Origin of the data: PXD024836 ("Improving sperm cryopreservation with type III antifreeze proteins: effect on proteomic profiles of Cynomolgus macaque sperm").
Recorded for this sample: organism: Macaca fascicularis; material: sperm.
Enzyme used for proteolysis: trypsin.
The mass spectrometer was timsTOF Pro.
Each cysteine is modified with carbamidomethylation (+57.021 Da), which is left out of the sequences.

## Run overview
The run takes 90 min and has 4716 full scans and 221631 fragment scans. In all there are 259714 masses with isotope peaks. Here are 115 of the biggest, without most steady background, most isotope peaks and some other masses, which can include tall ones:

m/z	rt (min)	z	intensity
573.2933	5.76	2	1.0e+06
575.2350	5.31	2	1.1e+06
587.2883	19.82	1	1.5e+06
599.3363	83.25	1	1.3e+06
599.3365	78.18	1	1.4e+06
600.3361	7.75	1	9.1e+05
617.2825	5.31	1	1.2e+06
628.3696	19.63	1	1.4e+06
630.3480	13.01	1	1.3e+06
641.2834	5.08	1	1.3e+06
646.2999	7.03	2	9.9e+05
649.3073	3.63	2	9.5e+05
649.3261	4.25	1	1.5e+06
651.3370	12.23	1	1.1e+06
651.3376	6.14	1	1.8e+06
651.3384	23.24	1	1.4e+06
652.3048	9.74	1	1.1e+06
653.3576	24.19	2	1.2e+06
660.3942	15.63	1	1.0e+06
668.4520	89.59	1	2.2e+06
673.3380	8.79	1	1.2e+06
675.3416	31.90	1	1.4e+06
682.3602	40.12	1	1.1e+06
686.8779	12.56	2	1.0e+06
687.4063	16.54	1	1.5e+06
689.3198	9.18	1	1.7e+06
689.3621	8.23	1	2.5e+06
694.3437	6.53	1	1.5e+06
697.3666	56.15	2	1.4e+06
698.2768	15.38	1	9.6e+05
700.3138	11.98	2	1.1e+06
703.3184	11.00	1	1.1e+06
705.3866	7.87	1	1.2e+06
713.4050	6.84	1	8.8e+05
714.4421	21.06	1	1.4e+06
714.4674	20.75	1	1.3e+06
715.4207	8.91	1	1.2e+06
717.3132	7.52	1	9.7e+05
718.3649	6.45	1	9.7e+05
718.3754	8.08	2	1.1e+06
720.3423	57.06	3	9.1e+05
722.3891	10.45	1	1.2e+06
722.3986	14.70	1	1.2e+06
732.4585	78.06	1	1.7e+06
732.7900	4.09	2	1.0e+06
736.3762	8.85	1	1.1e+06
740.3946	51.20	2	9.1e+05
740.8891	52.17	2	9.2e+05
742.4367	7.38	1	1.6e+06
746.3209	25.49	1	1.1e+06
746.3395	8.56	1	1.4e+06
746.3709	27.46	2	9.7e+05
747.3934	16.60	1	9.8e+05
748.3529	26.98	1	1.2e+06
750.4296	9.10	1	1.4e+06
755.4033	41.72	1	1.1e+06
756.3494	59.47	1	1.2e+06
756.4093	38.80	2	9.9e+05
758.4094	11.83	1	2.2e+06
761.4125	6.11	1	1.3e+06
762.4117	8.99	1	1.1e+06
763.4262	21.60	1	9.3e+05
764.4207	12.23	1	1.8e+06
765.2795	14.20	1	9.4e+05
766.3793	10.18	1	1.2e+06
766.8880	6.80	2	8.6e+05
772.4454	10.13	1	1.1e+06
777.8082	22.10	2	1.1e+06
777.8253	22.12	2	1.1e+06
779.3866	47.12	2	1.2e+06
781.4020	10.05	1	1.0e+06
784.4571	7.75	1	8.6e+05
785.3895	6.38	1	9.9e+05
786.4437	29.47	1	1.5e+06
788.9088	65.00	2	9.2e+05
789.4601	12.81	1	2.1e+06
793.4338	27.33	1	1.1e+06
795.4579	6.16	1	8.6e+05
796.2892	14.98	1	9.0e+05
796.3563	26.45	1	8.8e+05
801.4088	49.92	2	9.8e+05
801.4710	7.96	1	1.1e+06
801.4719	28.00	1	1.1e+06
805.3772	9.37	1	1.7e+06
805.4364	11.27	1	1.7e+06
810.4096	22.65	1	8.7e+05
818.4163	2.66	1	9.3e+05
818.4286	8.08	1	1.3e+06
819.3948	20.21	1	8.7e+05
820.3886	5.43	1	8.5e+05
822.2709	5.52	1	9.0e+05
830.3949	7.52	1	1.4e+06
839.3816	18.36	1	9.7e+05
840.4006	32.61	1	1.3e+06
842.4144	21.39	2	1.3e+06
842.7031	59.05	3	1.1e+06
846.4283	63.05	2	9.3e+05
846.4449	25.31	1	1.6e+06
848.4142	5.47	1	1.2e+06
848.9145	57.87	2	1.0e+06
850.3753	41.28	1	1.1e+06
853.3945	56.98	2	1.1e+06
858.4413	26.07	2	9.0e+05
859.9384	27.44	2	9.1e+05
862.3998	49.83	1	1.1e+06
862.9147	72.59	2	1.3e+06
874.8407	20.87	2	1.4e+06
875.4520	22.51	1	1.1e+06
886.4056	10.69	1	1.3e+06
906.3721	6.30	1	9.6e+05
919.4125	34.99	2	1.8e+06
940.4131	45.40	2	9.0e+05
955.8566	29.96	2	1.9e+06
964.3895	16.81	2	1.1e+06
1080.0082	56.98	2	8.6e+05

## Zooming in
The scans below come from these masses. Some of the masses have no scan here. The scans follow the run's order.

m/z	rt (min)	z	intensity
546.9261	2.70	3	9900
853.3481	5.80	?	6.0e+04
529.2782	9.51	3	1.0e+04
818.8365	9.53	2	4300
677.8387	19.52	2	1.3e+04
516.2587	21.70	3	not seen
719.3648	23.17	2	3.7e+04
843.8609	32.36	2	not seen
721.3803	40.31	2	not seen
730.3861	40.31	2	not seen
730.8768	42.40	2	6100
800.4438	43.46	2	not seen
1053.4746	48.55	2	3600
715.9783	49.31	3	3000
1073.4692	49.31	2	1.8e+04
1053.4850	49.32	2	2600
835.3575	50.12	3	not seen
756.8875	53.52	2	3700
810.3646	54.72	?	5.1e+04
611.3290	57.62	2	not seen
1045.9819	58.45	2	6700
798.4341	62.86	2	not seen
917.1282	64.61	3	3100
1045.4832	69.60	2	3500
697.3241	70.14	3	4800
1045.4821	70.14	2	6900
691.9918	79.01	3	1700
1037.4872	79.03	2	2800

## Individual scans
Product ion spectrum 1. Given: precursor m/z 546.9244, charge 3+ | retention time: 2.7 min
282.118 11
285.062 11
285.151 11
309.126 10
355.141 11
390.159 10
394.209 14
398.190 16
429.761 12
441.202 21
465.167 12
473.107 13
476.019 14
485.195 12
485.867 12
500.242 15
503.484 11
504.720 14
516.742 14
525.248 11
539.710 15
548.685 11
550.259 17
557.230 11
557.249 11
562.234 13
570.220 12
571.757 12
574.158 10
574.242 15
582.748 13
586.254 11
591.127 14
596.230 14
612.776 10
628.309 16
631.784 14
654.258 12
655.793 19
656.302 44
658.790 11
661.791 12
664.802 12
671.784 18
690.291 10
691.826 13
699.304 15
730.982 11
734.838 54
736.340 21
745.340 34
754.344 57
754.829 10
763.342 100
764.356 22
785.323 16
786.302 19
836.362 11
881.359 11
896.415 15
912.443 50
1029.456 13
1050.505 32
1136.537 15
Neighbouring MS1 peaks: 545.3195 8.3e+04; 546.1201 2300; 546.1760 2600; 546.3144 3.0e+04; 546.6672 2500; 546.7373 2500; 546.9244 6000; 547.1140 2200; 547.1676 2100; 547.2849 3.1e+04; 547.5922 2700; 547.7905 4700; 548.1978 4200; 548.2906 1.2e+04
Peptide: LGSASSSHGNIQESHK (0.90)
Ion assignments:
| m/z | ion |
|---|---|
| 763.342 | y15^2+ |
| 754.344 | y15-18^2+ |
| 734.838 | y14^2+ |
| 912.443 | y8 |
| 655.793 | y12^2+ |
| 628.309 | y5 |
| 1136.537 | y10 |
| 500.242 | y4 |
| 516.742 | y9-17^2+ |
| 881.359 | b10-17 |
| 282.118 | int SHG |
| 525.248 | y9^2+ |
| 309.126 | int HGN |
| 754.829 | y15-17^2+ |

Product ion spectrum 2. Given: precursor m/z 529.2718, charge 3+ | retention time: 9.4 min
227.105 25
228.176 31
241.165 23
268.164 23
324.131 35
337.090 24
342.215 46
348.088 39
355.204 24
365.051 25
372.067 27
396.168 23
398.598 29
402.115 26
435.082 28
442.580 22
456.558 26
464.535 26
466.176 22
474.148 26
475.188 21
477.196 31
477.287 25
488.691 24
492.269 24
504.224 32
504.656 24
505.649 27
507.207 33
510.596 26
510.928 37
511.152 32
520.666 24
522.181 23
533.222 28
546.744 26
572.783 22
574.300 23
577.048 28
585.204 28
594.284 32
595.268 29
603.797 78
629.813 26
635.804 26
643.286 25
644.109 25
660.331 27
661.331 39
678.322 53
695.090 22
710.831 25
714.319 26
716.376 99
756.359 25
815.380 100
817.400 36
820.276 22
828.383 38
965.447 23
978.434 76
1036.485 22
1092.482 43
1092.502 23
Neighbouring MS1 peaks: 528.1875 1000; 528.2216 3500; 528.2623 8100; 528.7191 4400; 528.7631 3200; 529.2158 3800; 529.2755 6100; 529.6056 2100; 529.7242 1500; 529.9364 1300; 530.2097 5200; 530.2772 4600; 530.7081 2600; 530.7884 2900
Peptide: GPLLLNYHDAHAHK (0.99)
Ion assignments:
| m/z | ion |
|---|---|
| 815.380 | y7 |
| 716.376 | y12^2+ |
| 978.434 | y8 |
| 678.322 | y6 |
| 594.284 | y10-18^2+ |
| 660.331 | y6-18 |
| 546.744 | y9^2+ |
| 355.204 | y3 |
| 492.269 | y4 |
| 268.164 | b3 |
| 1092.502 | y9 |

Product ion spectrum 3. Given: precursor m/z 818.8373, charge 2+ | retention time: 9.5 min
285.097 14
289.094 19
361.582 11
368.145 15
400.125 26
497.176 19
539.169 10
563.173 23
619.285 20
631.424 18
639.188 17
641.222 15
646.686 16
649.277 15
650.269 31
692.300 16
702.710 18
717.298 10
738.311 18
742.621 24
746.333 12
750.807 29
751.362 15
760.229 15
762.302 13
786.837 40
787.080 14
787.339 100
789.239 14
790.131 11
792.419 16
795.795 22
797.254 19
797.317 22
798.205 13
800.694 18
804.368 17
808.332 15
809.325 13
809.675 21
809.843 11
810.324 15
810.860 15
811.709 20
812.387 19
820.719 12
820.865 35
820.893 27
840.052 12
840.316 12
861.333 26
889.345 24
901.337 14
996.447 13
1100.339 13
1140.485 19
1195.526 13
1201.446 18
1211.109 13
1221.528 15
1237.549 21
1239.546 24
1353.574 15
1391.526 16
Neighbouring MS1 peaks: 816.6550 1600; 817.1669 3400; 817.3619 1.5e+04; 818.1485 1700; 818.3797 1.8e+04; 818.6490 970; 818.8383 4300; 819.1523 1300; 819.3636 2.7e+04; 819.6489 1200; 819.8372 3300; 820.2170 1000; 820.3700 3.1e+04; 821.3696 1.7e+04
Peptide: HM[Oxidation]DPSGTFVQCDAR (0.99)
Ion assignments:
| m/z | ion |
|---|---|
| 786.837 | parent-64^2+ |
| 400.125 | b3 |
| 889.345 | b8 |
| 1237.549 | y11 |
| 619.285 | y11^2+ |
| 497.176 | b4 |
| 1140.485 | y10 |
| 1391.526 | b12 |
| 641.222 | b6 |
| 810.324 | parent-17^2+ |
| 285.097 | b2 |
| 996.447 | y8 |
| 809.843 | parent-18^2+ |

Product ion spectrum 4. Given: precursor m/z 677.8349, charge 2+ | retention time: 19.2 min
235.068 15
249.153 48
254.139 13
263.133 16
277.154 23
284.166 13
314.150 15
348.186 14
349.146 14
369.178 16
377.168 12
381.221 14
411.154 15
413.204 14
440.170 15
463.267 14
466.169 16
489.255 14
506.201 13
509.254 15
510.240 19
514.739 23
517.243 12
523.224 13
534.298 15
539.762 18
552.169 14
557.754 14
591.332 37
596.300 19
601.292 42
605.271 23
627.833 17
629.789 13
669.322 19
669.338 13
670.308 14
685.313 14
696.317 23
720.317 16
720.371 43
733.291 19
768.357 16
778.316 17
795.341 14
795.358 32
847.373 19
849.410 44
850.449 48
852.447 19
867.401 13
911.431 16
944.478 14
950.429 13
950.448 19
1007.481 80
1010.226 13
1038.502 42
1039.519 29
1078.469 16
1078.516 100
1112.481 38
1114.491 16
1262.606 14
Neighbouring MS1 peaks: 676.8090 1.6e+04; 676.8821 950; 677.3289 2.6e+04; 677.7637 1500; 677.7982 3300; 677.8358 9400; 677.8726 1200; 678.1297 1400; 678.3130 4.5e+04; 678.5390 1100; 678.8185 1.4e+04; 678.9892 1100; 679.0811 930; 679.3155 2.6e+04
Peptide: YLAGTEEGHIHK (0.99)
Ion assignments:
| m/z | ion |
|---|---|
| 1078.516 | y10 |
| 1007.481 | y9 |
| 249.153 | a2 |
| 849.410 | y7 |
| 720.371 | y6 |
| 591.332 | y5 |
| 277.154 | b2 |
| 596.300 | y11^2+ |
| 950.448 | y8 |
| 669.322 | parent-17^2+ |
| 539.762 | y10^2+ |
| 348.186 | b3 |
| 284.166 | y2 |

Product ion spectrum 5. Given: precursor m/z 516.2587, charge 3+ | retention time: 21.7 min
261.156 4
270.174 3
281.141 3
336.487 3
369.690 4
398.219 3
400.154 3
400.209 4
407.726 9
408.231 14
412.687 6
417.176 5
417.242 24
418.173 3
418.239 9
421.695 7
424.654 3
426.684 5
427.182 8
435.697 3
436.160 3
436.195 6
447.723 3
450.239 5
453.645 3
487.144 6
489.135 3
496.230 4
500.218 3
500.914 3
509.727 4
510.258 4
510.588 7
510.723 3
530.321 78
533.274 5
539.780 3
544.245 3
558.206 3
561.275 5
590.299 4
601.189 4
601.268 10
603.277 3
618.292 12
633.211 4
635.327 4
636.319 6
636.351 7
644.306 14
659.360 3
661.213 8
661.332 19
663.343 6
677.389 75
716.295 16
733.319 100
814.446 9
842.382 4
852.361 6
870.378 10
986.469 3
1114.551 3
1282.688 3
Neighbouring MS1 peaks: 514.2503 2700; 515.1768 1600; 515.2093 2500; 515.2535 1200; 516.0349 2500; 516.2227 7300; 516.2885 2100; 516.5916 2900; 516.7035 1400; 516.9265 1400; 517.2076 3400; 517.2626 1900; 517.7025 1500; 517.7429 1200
Peptide: REFQGDHFLLER (0.99)
Ion assignments:
| m/z | ion |
|---|---|
| 733.319 | b6 |
| 530.321 | y4 |
| 677.389 | y5 |
| 417.242 | y3 |
| 716.295 | b6-17 |
| 618.292 | b5 |
| 870.378 | b7 |
| 601.268 | b5-17 |
| 407.726 | y6^2+ |
| 814.446 | y6 |
| 427.182 | b7-17^2+ |
| 510.588 | parent-17^3+ |
| 852.361 | b7-18 |
| 426.684 | b7-18^2+ |
| 533.274 | a4 |
| 561.275 | b4 |
| 400.209 | y3-17 |
| 510.258 | parent-18^3+ |
| 842.382 | a7 |
| 590.299 | a5 |
| 261.156 | int FL |
| 400.154 | int DHF |
| 500.218 | b8-18^2+ |
| 435.697 | b7^2+ |
| 544.245 | b4-17 |
| 281.141 | b4^2+ |
| 1114.551 | y9 |

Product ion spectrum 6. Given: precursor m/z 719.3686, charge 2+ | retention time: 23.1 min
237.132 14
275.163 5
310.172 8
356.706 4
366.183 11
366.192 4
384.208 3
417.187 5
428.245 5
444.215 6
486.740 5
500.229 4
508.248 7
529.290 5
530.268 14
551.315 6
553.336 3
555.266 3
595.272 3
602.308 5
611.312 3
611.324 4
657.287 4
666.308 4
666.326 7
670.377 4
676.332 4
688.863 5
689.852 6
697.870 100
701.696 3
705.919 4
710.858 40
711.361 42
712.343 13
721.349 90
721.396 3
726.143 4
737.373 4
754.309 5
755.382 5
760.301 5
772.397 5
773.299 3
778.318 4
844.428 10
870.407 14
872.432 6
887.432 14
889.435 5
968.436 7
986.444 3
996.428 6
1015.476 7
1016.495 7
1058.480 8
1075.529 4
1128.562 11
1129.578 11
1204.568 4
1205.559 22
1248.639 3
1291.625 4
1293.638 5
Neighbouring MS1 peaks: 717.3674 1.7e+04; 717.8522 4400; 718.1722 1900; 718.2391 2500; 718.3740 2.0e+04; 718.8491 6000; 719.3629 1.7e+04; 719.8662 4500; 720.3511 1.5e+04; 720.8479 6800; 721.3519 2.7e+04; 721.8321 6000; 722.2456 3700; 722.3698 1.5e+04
Peptide: RMELK[Carbamyl]ADQLYK (0.90)
Ion assignments:
| m/z | ion |
|---|---|
| 711.361 | parent-17^2+ M+1 |
| 710.858 | parent-17^2+ |
| 887.432 | b7 |
| 530.268 | b4 |
| 870.407 | b7-17 |
| 1128.562 | b9 |
| 310.172 | y2 |
| 508.248 | b8^2+ |
| 1015.476 | b8 |
| 666.326 | y5 |
| 444.215 | b7^2+ |
| 551.315 | y4 |
| 755.382 | b6-17 |
| 772.397 | b6 |
| 417.187 | b3 |
| 1291.625 | b10 |
| 737.373 | y6 |

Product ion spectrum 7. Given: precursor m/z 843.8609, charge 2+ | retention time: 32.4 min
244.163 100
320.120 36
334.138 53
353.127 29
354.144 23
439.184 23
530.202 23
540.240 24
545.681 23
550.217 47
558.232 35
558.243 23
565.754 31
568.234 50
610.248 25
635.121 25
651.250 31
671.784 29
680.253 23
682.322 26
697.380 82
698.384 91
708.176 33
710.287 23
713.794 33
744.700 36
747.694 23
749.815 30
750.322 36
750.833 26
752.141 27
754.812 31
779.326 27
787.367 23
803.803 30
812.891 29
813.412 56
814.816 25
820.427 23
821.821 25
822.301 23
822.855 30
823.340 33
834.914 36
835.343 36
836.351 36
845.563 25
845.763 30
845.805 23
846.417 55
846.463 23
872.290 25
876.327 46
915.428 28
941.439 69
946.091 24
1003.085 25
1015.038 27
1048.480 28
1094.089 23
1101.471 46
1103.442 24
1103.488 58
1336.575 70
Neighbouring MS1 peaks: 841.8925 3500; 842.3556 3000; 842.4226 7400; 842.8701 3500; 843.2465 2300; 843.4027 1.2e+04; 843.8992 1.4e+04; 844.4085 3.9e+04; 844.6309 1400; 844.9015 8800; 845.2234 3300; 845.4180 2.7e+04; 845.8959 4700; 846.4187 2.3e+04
Peptide: TSYSFCEDPNEIPK (0.90)
Ion assignments:
| m/z | ion |
|---|---|
| 244.163 | y2 |
| 697.380 | y6 |
| 941.439 | y8 |
| 334.138 | b3-18 |
| 568.234 | b5-18 |
| 1101.471 | y9 |
| 750.322 | y12^2+ M+1 |
| 835.343 | parent-17^2+ |
| 749.815 | y12^2+ |
| 439.184 | b4 |

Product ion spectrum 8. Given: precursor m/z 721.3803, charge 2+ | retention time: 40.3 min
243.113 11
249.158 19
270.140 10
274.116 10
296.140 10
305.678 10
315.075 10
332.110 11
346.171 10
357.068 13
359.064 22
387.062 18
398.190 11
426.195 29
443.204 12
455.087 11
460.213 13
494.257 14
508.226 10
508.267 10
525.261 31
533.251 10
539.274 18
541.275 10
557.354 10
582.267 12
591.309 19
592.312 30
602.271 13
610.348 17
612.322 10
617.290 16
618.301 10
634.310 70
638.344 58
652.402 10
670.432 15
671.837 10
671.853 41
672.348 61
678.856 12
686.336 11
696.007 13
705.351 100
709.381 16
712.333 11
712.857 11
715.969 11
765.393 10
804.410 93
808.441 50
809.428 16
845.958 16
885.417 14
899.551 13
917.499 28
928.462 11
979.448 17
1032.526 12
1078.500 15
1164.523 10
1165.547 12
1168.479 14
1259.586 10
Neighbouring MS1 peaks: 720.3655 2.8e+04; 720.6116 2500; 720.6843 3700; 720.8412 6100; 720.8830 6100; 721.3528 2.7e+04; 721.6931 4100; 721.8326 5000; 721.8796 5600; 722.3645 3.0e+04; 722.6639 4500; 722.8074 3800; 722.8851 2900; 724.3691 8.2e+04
Peptide: VLT[Dehydrated]NDIVAPENFK (0.85); alternatively other (0.15)
Ion assignments:
| m/z | ion |
|---|---|
| 705.351 | y6 |
| 804.410 | y7 |
| 634.310 | y5 |
| 638.344 | b6 |
| 808.441 | b8 |
| 671.853 | y12^2+ |
| 525.261 | b5 |
| 426.195 | int LT[Dehydrated]ND |
| 917.499 | y8 |
| 610.348 | a6 |
| 617.290 | y5-17 |
| 1032.526 | y9 |
| 712.857 | parent-17^2+ |
| 508.226 | b5-17 |

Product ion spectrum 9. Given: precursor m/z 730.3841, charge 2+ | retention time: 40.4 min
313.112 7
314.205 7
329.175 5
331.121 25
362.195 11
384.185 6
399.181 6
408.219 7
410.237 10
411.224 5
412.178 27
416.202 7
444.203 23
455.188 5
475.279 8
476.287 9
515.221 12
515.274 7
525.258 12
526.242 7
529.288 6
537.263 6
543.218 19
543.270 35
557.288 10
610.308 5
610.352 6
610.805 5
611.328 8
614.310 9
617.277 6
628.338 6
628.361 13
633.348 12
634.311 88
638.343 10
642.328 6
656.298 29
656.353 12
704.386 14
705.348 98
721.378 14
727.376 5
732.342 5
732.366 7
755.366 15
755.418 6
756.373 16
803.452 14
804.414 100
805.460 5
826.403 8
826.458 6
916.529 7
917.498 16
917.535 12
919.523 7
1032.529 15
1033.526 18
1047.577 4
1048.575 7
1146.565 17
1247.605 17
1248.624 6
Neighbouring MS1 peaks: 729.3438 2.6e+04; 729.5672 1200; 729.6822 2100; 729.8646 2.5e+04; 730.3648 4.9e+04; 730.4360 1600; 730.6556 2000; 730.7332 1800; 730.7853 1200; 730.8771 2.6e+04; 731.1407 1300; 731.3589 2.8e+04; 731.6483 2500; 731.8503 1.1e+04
Against scan 8, the neutral mass is about 18.01 Da heavier. Recurring here: scan 8's y5, y6, y7, y8 and y9. Moved by the same mass: scan 8's b5 to 543.270, b6 to 656.353, b8 to 826.458.
Peptide: VLTNDIVAPENFK (0.99)
Ion assignments:
| m/z | ion |
|---|---|
| 804.414 | y7 |
| 705.348 | y6 |
| 634.311 | y5 |
| 543.270 | b5 |
| 412.178 | int APEN |
| 331.121 | int TND |
| 444.203 | int LTND |
| 1033.526 | y9 M+1 |
| 1247.605 | y11 |
| 1146.565 | y10 |
| 917.498 | y8 |
| 1032.529 | y9 |
| 721.378 | parent-18^2+ |
| 628.361 | a6 |
| 656.353 | b6 |
| 525.258 | b5-18 |
| 410.237 | b4-18 |
| 638.343 | b6-18 |
| 526.242 | b5-17 |
| 313.112 | int TND-18 |
| 408.219 | y3 |
| 515.274 | a5 |
| 314.205 | b3 |
| 826.458 | b8 |
| 537.263 | y4 |
| 755.418 | b7 |
| 329.175 | int LTN |

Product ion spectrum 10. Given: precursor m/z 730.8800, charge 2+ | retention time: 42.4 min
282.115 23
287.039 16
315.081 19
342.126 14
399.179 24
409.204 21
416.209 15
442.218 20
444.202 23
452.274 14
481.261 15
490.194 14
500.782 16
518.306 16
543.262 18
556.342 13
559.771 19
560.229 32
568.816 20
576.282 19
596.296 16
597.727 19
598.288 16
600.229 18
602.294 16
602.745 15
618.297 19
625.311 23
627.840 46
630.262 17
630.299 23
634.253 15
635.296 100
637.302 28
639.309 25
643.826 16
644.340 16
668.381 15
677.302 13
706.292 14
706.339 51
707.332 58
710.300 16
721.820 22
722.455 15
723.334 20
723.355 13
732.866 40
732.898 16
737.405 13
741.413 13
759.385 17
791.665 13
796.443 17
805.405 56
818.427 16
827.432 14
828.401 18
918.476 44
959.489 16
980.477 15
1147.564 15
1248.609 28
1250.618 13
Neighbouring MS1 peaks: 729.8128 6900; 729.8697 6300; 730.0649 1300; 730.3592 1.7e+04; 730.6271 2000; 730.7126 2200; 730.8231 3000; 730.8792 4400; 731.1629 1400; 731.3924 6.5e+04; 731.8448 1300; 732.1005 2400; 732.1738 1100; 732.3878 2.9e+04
Compared with scan 9, this peptide measures about 0.99 Da heavier. Shifted by that mass: scan 9's y3 to 409.204, y5 to 635.296, y6 to 706.339, y7 to 805.405, y8 to 918.476.
Peptide: VLTNDIVAPEN[Deamidated]FK (0.90)
Ion assignments:
| m/z | ion |
|---|---|
| 635.296 | y5 |
| 805.405 | y7 |
| 706.339 | y6 |
| 918.476 | y8 |
| 1248.609 | y11 |
| 409.204 | y3 |
| 1147.564 | y10 |
| 342.126 | int PEN[Deamidated] |
| 737.405 | b7-18 |

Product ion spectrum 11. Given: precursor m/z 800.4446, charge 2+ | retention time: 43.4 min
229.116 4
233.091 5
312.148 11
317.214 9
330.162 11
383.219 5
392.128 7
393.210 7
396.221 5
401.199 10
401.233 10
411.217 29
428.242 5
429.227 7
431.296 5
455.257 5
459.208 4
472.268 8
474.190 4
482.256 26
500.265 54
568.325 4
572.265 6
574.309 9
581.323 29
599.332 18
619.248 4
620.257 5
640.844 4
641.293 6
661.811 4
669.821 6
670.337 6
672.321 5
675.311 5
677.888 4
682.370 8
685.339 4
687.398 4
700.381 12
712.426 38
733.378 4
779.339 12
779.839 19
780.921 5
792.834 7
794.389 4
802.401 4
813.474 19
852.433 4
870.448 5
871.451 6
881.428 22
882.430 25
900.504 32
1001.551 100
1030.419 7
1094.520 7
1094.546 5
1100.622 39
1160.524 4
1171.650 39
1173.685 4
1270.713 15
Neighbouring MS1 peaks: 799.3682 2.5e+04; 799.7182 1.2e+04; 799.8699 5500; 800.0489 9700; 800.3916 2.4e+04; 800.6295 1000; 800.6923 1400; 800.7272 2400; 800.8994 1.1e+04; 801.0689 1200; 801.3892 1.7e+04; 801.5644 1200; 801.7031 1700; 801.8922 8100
Peptide: EVTVAVTSTPNAILGK (0.99)
Ion assignments:
| m/z | ion |
|---|---|
| 1001.551 | y10 |
| 500.265 | b5 |
| 1100.622 | y11 |
| 1171.650 | y12 |
| 712.426 | y7 |
| 900.504 | y9 |
| 581.323 | b6-18 |
| 411.217 | b4-18 |
| 482.256 | b5-18 |
| 813.474 | y8 |
| 599.332 | b6 |
| 1270.713 | y13 |
| 700.381 | b7 |
| 330.162 | b3 |
| 312.148 | b3-18 |
| 401.233 | a4 |
| 317.214 | y3 |
| 472.268 | a5 |
| 682.370 | b7-18 |
| 429.227 | b4 |
| 870.448 | b9-18 |
| 396.221 | int PNAI |
| 229.116 | b2 |
Probably co-isolated: MEMINVSGYVAQEK (2+, m/z 799.87): b3 392.128, y5 574.309, b5 619.248, y7 794.389, y8 881.428

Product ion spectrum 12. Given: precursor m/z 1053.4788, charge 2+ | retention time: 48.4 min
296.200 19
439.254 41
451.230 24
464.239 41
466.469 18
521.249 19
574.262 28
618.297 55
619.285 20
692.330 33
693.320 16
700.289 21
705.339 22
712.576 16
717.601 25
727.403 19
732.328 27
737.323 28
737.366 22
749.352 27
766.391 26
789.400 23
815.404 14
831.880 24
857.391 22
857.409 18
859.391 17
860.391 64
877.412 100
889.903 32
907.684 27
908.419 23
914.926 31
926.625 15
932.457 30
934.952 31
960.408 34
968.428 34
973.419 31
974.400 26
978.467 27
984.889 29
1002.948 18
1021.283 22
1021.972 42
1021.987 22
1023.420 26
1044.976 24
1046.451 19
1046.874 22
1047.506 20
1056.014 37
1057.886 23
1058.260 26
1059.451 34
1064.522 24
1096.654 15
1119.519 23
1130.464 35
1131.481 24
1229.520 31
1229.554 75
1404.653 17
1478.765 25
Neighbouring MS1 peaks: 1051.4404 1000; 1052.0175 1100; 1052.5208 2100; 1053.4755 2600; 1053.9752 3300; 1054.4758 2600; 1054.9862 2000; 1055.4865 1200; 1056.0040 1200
Peptide: none found

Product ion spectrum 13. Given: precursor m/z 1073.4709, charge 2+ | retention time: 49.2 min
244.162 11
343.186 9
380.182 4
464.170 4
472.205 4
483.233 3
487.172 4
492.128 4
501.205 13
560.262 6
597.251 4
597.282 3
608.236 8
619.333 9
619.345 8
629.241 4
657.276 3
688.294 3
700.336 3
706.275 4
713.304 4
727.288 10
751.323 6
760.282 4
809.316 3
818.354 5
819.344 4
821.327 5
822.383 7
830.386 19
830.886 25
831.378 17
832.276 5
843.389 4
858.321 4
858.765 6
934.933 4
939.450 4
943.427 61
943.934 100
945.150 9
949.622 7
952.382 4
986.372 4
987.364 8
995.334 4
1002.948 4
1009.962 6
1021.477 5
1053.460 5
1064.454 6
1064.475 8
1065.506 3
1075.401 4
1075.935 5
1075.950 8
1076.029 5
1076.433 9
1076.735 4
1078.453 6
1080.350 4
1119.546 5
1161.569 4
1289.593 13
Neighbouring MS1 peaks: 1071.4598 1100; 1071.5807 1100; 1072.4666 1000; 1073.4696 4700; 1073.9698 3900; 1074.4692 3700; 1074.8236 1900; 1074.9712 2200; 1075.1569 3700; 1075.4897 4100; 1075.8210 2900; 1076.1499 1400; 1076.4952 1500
Peptide: EMPEPTGDEPEDTVFEVPK (0.90)
Ion assignments:
| m/z | ion |
|---|---|
| 943.934 | y17^2+ M+1 |
| 943.427 | y17^2+ |
| 830.886 | y15^2+ M+1 |
| 830.386 | y15^2+ |
| 1289.593 | y11 |
| 244.162 | y2 |
| 1064.475 | parent-18^2+ |
| 619.345 | y5 |
| 934.933 | y17-17^2+ |
| 986.372 | b9 |
| 597.251 | int PEPTGD |

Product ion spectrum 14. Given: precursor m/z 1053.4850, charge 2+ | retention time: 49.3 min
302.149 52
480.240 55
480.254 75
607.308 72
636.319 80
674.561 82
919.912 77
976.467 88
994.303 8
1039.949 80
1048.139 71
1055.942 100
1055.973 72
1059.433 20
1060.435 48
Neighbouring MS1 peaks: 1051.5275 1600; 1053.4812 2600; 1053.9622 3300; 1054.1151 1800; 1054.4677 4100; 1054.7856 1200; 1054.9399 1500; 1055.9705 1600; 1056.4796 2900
Peptide: GLMVYANQVASDM[Oxidation]MVSVM[Oxidation]K (0.30); alternatively GLMVYANQVASDMM[Oxidation]VSVM[Oxidation]K (0.20); alternatively GLMVYANQVASDM[Oxidation]M[Oxidation]VSVMK (0.05); alternatively other (0.45)
Ion assignments, taking the likeliest candidate:
| m/z | ion |
|---|---|
| 480.254 | y4 |
| 302.149 | b3 |
| 1059.433 | y9 |

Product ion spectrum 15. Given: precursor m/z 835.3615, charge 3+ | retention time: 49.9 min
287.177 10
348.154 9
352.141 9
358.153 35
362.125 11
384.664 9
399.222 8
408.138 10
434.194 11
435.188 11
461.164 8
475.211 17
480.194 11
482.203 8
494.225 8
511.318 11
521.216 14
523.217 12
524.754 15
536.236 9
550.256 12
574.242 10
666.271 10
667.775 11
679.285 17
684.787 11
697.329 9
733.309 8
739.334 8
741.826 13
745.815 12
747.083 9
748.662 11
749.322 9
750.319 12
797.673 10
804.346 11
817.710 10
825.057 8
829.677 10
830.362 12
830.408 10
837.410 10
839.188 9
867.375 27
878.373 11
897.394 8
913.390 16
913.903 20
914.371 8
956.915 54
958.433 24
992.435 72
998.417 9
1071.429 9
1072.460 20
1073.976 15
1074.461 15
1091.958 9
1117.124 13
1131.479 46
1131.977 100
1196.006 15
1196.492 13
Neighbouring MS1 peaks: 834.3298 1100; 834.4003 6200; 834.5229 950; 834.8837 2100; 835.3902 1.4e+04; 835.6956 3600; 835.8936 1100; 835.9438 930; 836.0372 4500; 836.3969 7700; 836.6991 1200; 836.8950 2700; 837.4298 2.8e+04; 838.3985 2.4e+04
Peptide: LEDYASAFQGHDVGFCCLGTTR (0.99)
Ion assignments:
| m/z | ion |
|---|---|
| 1131.977 | y20^2+ M+1 |
| 992.435 | y18^2+ |
| 956.915 | y17^2+ |
| 1131.479 | y20^2+ |
| 358.153 | b3 |
| 867.375 | y7 |
| 679.285 | b6 |
| 913.390 | y16^2+ |
| 1073.976 | y19^2+ |
| 1196.006 | y21^2+ |
| 521.216 | b4 |
| 745.815 | b14^2+ |
| 750.319 | b7 |
| 804.346 | y14^2+ |
| 434.194 | y7^2+ |
| 667.775 | b12^2+ |
| 797.673 | y21^3+ |
| 408.138 | int EDY |
| 829.677 | parent-17^3+ |
| 574.242 | b5-18 |
| 536.236 | y9^2+ |
| 897.394 | b8 |

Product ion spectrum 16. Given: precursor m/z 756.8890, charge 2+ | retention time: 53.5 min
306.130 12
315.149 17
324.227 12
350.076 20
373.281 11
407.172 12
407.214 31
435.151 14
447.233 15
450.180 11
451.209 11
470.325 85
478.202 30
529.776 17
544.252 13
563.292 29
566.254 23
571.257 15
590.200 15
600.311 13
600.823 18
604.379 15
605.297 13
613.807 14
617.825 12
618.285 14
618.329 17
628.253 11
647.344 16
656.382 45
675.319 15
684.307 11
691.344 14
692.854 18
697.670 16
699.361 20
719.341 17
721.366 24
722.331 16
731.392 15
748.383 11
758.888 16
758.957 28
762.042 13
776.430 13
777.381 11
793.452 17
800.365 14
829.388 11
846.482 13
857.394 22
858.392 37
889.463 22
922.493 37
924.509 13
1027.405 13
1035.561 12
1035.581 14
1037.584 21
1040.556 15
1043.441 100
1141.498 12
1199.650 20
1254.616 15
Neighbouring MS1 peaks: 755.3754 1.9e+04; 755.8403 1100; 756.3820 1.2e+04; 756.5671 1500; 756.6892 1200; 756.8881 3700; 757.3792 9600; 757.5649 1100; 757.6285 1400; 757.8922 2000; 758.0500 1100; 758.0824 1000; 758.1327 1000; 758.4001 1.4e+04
Peptide: AGWYLEHADPLLK (0.99)
Ion assignments:
| m/z | ion |
|---|---|
| 1043.441 | b9 |
| 470.325 | y4 |
| 656.382 | y6 |
| 922.493 | y8 |
| 478.202 | b4 |
| 721.366 | y12^2+ |
| 857.394 | b7 |
| 692.854 | y11^2+ |
| 315.149 | b3 |
| 793.452 | y7 |
| 618.285 | b11-18^2+ |
| 1035.581 | y9 |
| 776.430 | y7-17 |
| 324.227 | int PLL |
| 748.383 | parent-17^2+ |
| 373.281 | y3 |
| 829.388 | a7 |

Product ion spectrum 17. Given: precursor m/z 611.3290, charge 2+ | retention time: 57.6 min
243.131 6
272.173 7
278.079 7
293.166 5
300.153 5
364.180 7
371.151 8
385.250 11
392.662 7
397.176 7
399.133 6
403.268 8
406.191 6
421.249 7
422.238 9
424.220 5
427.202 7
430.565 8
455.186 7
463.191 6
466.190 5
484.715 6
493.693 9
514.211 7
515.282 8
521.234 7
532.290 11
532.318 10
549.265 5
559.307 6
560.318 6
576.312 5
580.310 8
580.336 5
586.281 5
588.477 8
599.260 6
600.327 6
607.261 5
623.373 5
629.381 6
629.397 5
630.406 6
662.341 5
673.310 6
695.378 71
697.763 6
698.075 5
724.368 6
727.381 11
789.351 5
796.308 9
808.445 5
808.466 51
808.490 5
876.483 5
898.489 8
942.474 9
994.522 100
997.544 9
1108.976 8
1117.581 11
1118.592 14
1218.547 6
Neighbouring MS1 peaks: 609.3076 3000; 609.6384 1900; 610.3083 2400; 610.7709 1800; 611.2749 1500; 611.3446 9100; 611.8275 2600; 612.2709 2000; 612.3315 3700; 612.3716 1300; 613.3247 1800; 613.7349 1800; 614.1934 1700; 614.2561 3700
Peptide: NLGELYFLPR (0.99)
Ion assignments:
| m/z | ion |
|---|---|
| 994.522 | y8 |
| 695.378 | y5 |
| 808.466 | y6 |
| 385.250 | y3 |
| 532.318 | y4 |
| 673.310 | b6-17 |
| 243.131 | int EL |
| 406.191 | int ELY |
| 424.220 | int LYF |
| 300.153 | int LGE |

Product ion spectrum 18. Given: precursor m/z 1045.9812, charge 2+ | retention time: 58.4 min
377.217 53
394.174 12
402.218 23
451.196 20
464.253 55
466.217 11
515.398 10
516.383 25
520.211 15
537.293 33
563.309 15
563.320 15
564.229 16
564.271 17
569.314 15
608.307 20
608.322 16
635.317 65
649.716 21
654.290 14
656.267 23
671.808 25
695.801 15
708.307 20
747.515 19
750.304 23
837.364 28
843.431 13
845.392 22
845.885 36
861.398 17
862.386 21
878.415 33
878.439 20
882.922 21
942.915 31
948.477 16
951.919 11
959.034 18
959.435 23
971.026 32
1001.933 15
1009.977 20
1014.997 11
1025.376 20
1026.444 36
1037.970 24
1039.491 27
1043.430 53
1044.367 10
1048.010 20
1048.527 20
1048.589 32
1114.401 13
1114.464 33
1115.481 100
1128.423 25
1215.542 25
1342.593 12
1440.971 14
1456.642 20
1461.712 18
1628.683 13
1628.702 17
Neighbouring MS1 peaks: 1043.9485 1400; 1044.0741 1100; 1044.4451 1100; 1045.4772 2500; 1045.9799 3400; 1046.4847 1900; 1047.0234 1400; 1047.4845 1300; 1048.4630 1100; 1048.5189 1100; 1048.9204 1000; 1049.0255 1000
Peptide: none found

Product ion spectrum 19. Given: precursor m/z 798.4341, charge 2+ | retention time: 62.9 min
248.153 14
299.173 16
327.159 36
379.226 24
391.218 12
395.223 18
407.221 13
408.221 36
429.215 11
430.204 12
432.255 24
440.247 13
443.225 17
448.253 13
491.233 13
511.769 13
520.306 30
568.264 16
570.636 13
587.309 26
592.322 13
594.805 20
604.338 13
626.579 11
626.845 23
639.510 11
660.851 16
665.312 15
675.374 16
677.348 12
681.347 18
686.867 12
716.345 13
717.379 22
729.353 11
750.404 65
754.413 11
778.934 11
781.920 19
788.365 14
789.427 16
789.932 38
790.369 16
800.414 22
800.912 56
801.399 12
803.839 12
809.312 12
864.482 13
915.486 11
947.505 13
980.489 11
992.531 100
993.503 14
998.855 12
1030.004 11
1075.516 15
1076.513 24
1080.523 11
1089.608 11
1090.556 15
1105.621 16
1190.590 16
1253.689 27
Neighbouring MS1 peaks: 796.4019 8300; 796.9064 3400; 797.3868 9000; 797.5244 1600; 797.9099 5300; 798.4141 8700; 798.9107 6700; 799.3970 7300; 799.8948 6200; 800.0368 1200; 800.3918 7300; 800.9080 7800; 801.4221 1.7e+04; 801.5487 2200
Peptide: AK[Carbamyl]TFIEINQIFTK (0.90)
Ion assignments:
| m/z | ion |
|---|---|
| 992.531 | y8 |
| 750.404 | y6 |
| 789.932 | parent-17^2+ |
| 327.159 | b3-17 |
| 587.309 | b5-17 |
| 432.255 | y7^2+ |
| 626.845 | y10^2+ |
| 395.223 | y3 |
| 1105.621 | y9 |
| 789.427 | parent-18^2+ |
| 248.153 | y2 |
| 592.322 | b10-18^2+ |
| 604.338 | b5 |
| 716.345 | b6-17 |
| 754.413 | y12-17^2+ |

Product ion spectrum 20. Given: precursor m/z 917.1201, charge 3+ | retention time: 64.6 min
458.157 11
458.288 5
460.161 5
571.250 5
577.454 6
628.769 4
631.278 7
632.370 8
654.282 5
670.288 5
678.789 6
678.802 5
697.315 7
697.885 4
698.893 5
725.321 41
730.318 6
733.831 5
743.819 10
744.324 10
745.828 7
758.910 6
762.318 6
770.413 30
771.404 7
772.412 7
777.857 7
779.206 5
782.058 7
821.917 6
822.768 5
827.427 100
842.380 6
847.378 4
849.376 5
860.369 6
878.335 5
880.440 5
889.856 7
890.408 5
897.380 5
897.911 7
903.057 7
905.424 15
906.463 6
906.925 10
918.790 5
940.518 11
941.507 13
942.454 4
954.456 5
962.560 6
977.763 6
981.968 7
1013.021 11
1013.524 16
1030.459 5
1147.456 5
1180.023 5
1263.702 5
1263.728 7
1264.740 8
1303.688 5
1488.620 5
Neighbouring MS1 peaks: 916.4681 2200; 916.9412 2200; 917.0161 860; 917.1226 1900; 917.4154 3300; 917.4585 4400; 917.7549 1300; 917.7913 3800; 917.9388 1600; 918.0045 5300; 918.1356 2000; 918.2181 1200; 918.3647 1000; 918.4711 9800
Peptide: VMDPNPAPNQYQMPLLLGPNTPVSR (0.90)
Ion assignments:
| m/z | ion |
|---|---|
| 827.427 | y8 |
| 725.321 | b7 |
| 770.413 | y7 |
| 1013.524 | y18^2+ M+1 |
| 1013.021 | y18^2+ |
| 940.518 | y9 |
| 1264.740 | y12 M+1 |
| 632.370 | y12^2+ |
| 631.278 | int PNQYQ |
| 1263.728 | y12 |
| 762.318 | int PNQYQM |
| 654.282 | b6 |
| 697.885 | y13^2+ |

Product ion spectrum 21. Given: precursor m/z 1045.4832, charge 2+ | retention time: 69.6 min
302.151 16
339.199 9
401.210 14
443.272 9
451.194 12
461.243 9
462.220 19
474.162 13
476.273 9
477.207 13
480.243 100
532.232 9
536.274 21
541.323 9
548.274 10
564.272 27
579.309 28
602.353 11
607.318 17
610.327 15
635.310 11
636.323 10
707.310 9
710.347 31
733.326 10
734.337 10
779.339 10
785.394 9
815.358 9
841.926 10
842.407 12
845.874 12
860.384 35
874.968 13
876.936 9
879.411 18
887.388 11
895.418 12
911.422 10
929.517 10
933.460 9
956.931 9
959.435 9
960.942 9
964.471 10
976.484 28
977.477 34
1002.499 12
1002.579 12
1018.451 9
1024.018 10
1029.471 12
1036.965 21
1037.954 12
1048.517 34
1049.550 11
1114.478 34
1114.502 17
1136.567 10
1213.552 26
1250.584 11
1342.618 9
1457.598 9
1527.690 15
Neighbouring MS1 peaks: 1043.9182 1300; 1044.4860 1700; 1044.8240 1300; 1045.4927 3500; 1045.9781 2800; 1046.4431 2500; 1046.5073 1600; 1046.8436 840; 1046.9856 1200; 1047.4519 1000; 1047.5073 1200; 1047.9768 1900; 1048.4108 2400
Peptide: GLMVYANQVASDMMVSVM[Oxidation]K (0.90)
Ion assignments:
| m/z | ion |
|---|---|
| 480.243 | y4 |
| 860.384 | b8-17 |
| 710.347 | y6 |
| 579.309 | y5 |
| 976.484 | b9 |
| 564.272 | b5 |
| 1213.552 | y11 |
| 1036.965 | parent-17^2+ |
| 607.318 | a6 |
| 1114.502 | y10 |
| 302.151 | b3 |
| 401.210 | b4 |
| 477.207 | int YANQ |
| 635.310 | b6 |

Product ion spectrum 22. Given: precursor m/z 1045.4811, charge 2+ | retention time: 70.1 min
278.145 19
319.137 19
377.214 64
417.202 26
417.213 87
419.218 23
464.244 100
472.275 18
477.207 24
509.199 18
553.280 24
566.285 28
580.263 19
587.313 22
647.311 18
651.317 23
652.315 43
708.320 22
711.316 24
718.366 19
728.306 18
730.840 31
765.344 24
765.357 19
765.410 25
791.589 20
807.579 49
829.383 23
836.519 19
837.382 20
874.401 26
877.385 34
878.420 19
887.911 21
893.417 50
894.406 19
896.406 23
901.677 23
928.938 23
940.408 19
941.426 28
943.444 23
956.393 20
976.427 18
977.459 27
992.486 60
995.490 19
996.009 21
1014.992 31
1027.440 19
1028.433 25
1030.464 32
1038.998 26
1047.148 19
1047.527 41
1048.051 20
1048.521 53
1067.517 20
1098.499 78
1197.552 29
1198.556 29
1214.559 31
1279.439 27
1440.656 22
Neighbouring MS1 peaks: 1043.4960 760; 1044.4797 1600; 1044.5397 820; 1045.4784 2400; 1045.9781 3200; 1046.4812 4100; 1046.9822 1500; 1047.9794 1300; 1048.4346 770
Peptide: GLM[Oxidation]VYANQVASDMMVSVMK (0.90)
Ion assignments:
| m/z | ion |
|---|---|
| 417.213 | b4 |
| 1098.499 | y10 |
| 377.214 | y3 |
| 992.486 | b9 |
| 893.417 | b8 |
| 1197.552 | y11 |
| 1198.556 | y11 M+1 |
| 477.207 | int YANQ |
| 651.317 | b6 |
| 587.313 | b6-64 |
| 837.382 | y15^2+ |
| 765.357 | b7 |
| 878.420 | y16-17^2+ |

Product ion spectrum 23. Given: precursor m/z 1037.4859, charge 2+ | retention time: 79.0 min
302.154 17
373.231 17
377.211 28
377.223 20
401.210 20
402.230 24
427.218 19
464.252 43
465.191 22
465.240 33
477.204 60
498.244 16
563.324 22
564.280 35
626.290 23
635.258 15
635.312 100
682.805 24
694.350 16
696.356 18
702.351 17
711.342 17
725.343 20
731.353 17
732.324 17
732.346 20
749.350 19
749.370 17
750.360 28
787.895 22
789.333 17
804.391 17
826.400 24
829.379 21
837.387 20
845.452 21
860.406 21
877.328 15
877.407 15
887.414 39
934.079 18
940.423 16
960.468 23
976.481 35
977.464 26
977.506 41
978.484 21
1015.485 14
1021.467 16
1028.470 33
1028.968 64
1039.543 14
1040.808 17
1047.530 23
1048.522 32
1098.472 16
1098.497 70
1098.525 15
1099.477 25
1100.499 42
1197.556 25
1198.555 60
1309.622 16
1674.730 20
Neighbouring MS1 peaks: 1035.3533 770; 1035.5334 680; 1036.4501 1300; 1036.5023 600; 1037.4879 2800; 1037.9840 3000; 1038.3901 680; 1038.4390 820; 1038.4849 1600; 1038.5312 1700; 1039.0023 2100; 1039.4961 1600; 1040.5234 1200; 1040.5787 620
Relative to scan 22, the neutral mass is about 15.99 Da lighter. Recurring here: that scan's y3, y10, y11 and y15^2+. Moved by the same mass: that scan's b6 to 635.312, b7 to 749.370, b8 to 877.407, b9 to 976.481.
Peptide: GLMVYANQVASDMMVSVMK (0.99)
Ion assignments:
| m/z | ion |
|---|---|
| 635.312 | b6 |
| 1098.497 | y10 |
| 1028.968 | parent-17^2+ |
| 477.204 | int YANQ |
| 464.252 | y4 |
| 976.481 | b9 |
| 564.280 | b5 |
| 1028.470 | parent-18^2+ |
| 1197.556 | y11 |
| 1047.530 | b10 |
| 563.324 | y5 |
| 860.406 | b8-17 |
| 377.223 | y3 |
| 732.346 | b7-17 |
| 837.387 | y15^2+ |
| 302.154 | b3 |
| 711.342 | y13-18^2+ |
| 731.353 | b7-18 |
| 749.370 | b7 |
| 694.350 | y6 |
| 940.423 | y8 |
| 877.407 | b8 |

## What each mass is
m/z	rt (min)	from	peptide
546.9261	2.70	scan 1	LGSASSSHGNIQESHK
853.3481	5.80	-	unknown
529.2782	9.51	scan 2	GPLLLNYHDAHAHK
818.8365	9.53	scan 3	HM[Oxidation]DPSGTFVQCDAR
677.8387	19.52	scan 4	YLAGTEEGHIHK
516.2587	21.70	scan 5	REFQGDHFLLER
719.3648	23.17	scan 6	RMELK[Carbamyl]ADQLYK
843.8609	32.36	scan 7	TSYSFCEDPNEIPK
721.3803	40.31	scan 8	VLT[Dehydrated]NDIVAPENFK
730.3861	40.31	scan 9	VLTNDIVAPENFK
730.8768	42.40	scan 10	VLTNDIVAPEN[Deamidated]FK
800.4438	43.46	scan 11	EVTVAVTSTPNAILGK
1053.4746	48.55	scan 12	unknown
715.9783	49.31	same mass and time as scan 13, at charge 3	EMPEPTGDEPEDTVFEVPK
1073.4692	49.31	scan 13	EMPEPTGDEPEDTVFEVPK
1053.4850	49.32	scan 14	GLMVYANQVASDM[Oxidation]MVSVM[Oxidation]K (only a guess)
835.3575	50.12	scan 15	LEDYASAFQGHDVGFCCLGTTR
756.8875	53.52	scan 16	AGWYLEHADPLLK
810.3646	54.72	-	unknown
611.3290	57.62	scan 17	NLGELYFLPR
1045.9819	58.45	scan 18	unknown
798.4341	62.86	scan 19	AK[Carbamyl]TFIEINQIFTK
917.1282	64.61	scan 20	VMDPNPAPNQYQMPLLLGPNTPVSR
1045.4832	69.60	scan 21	GLMVYANQVASDMMVSVM[Oxidation]K
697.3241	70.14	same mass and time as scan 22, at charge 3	GLM[Oxidation]VYANQVASDMMVSVMK
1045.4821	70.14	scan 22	GLM[Oxidation]VYANQVASDMMVSVMK
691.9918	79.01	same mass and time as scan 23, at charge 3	GLMVYANQVASDMMVSVMK
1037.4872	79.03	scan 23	GLMVYANQVASDMMVSVMK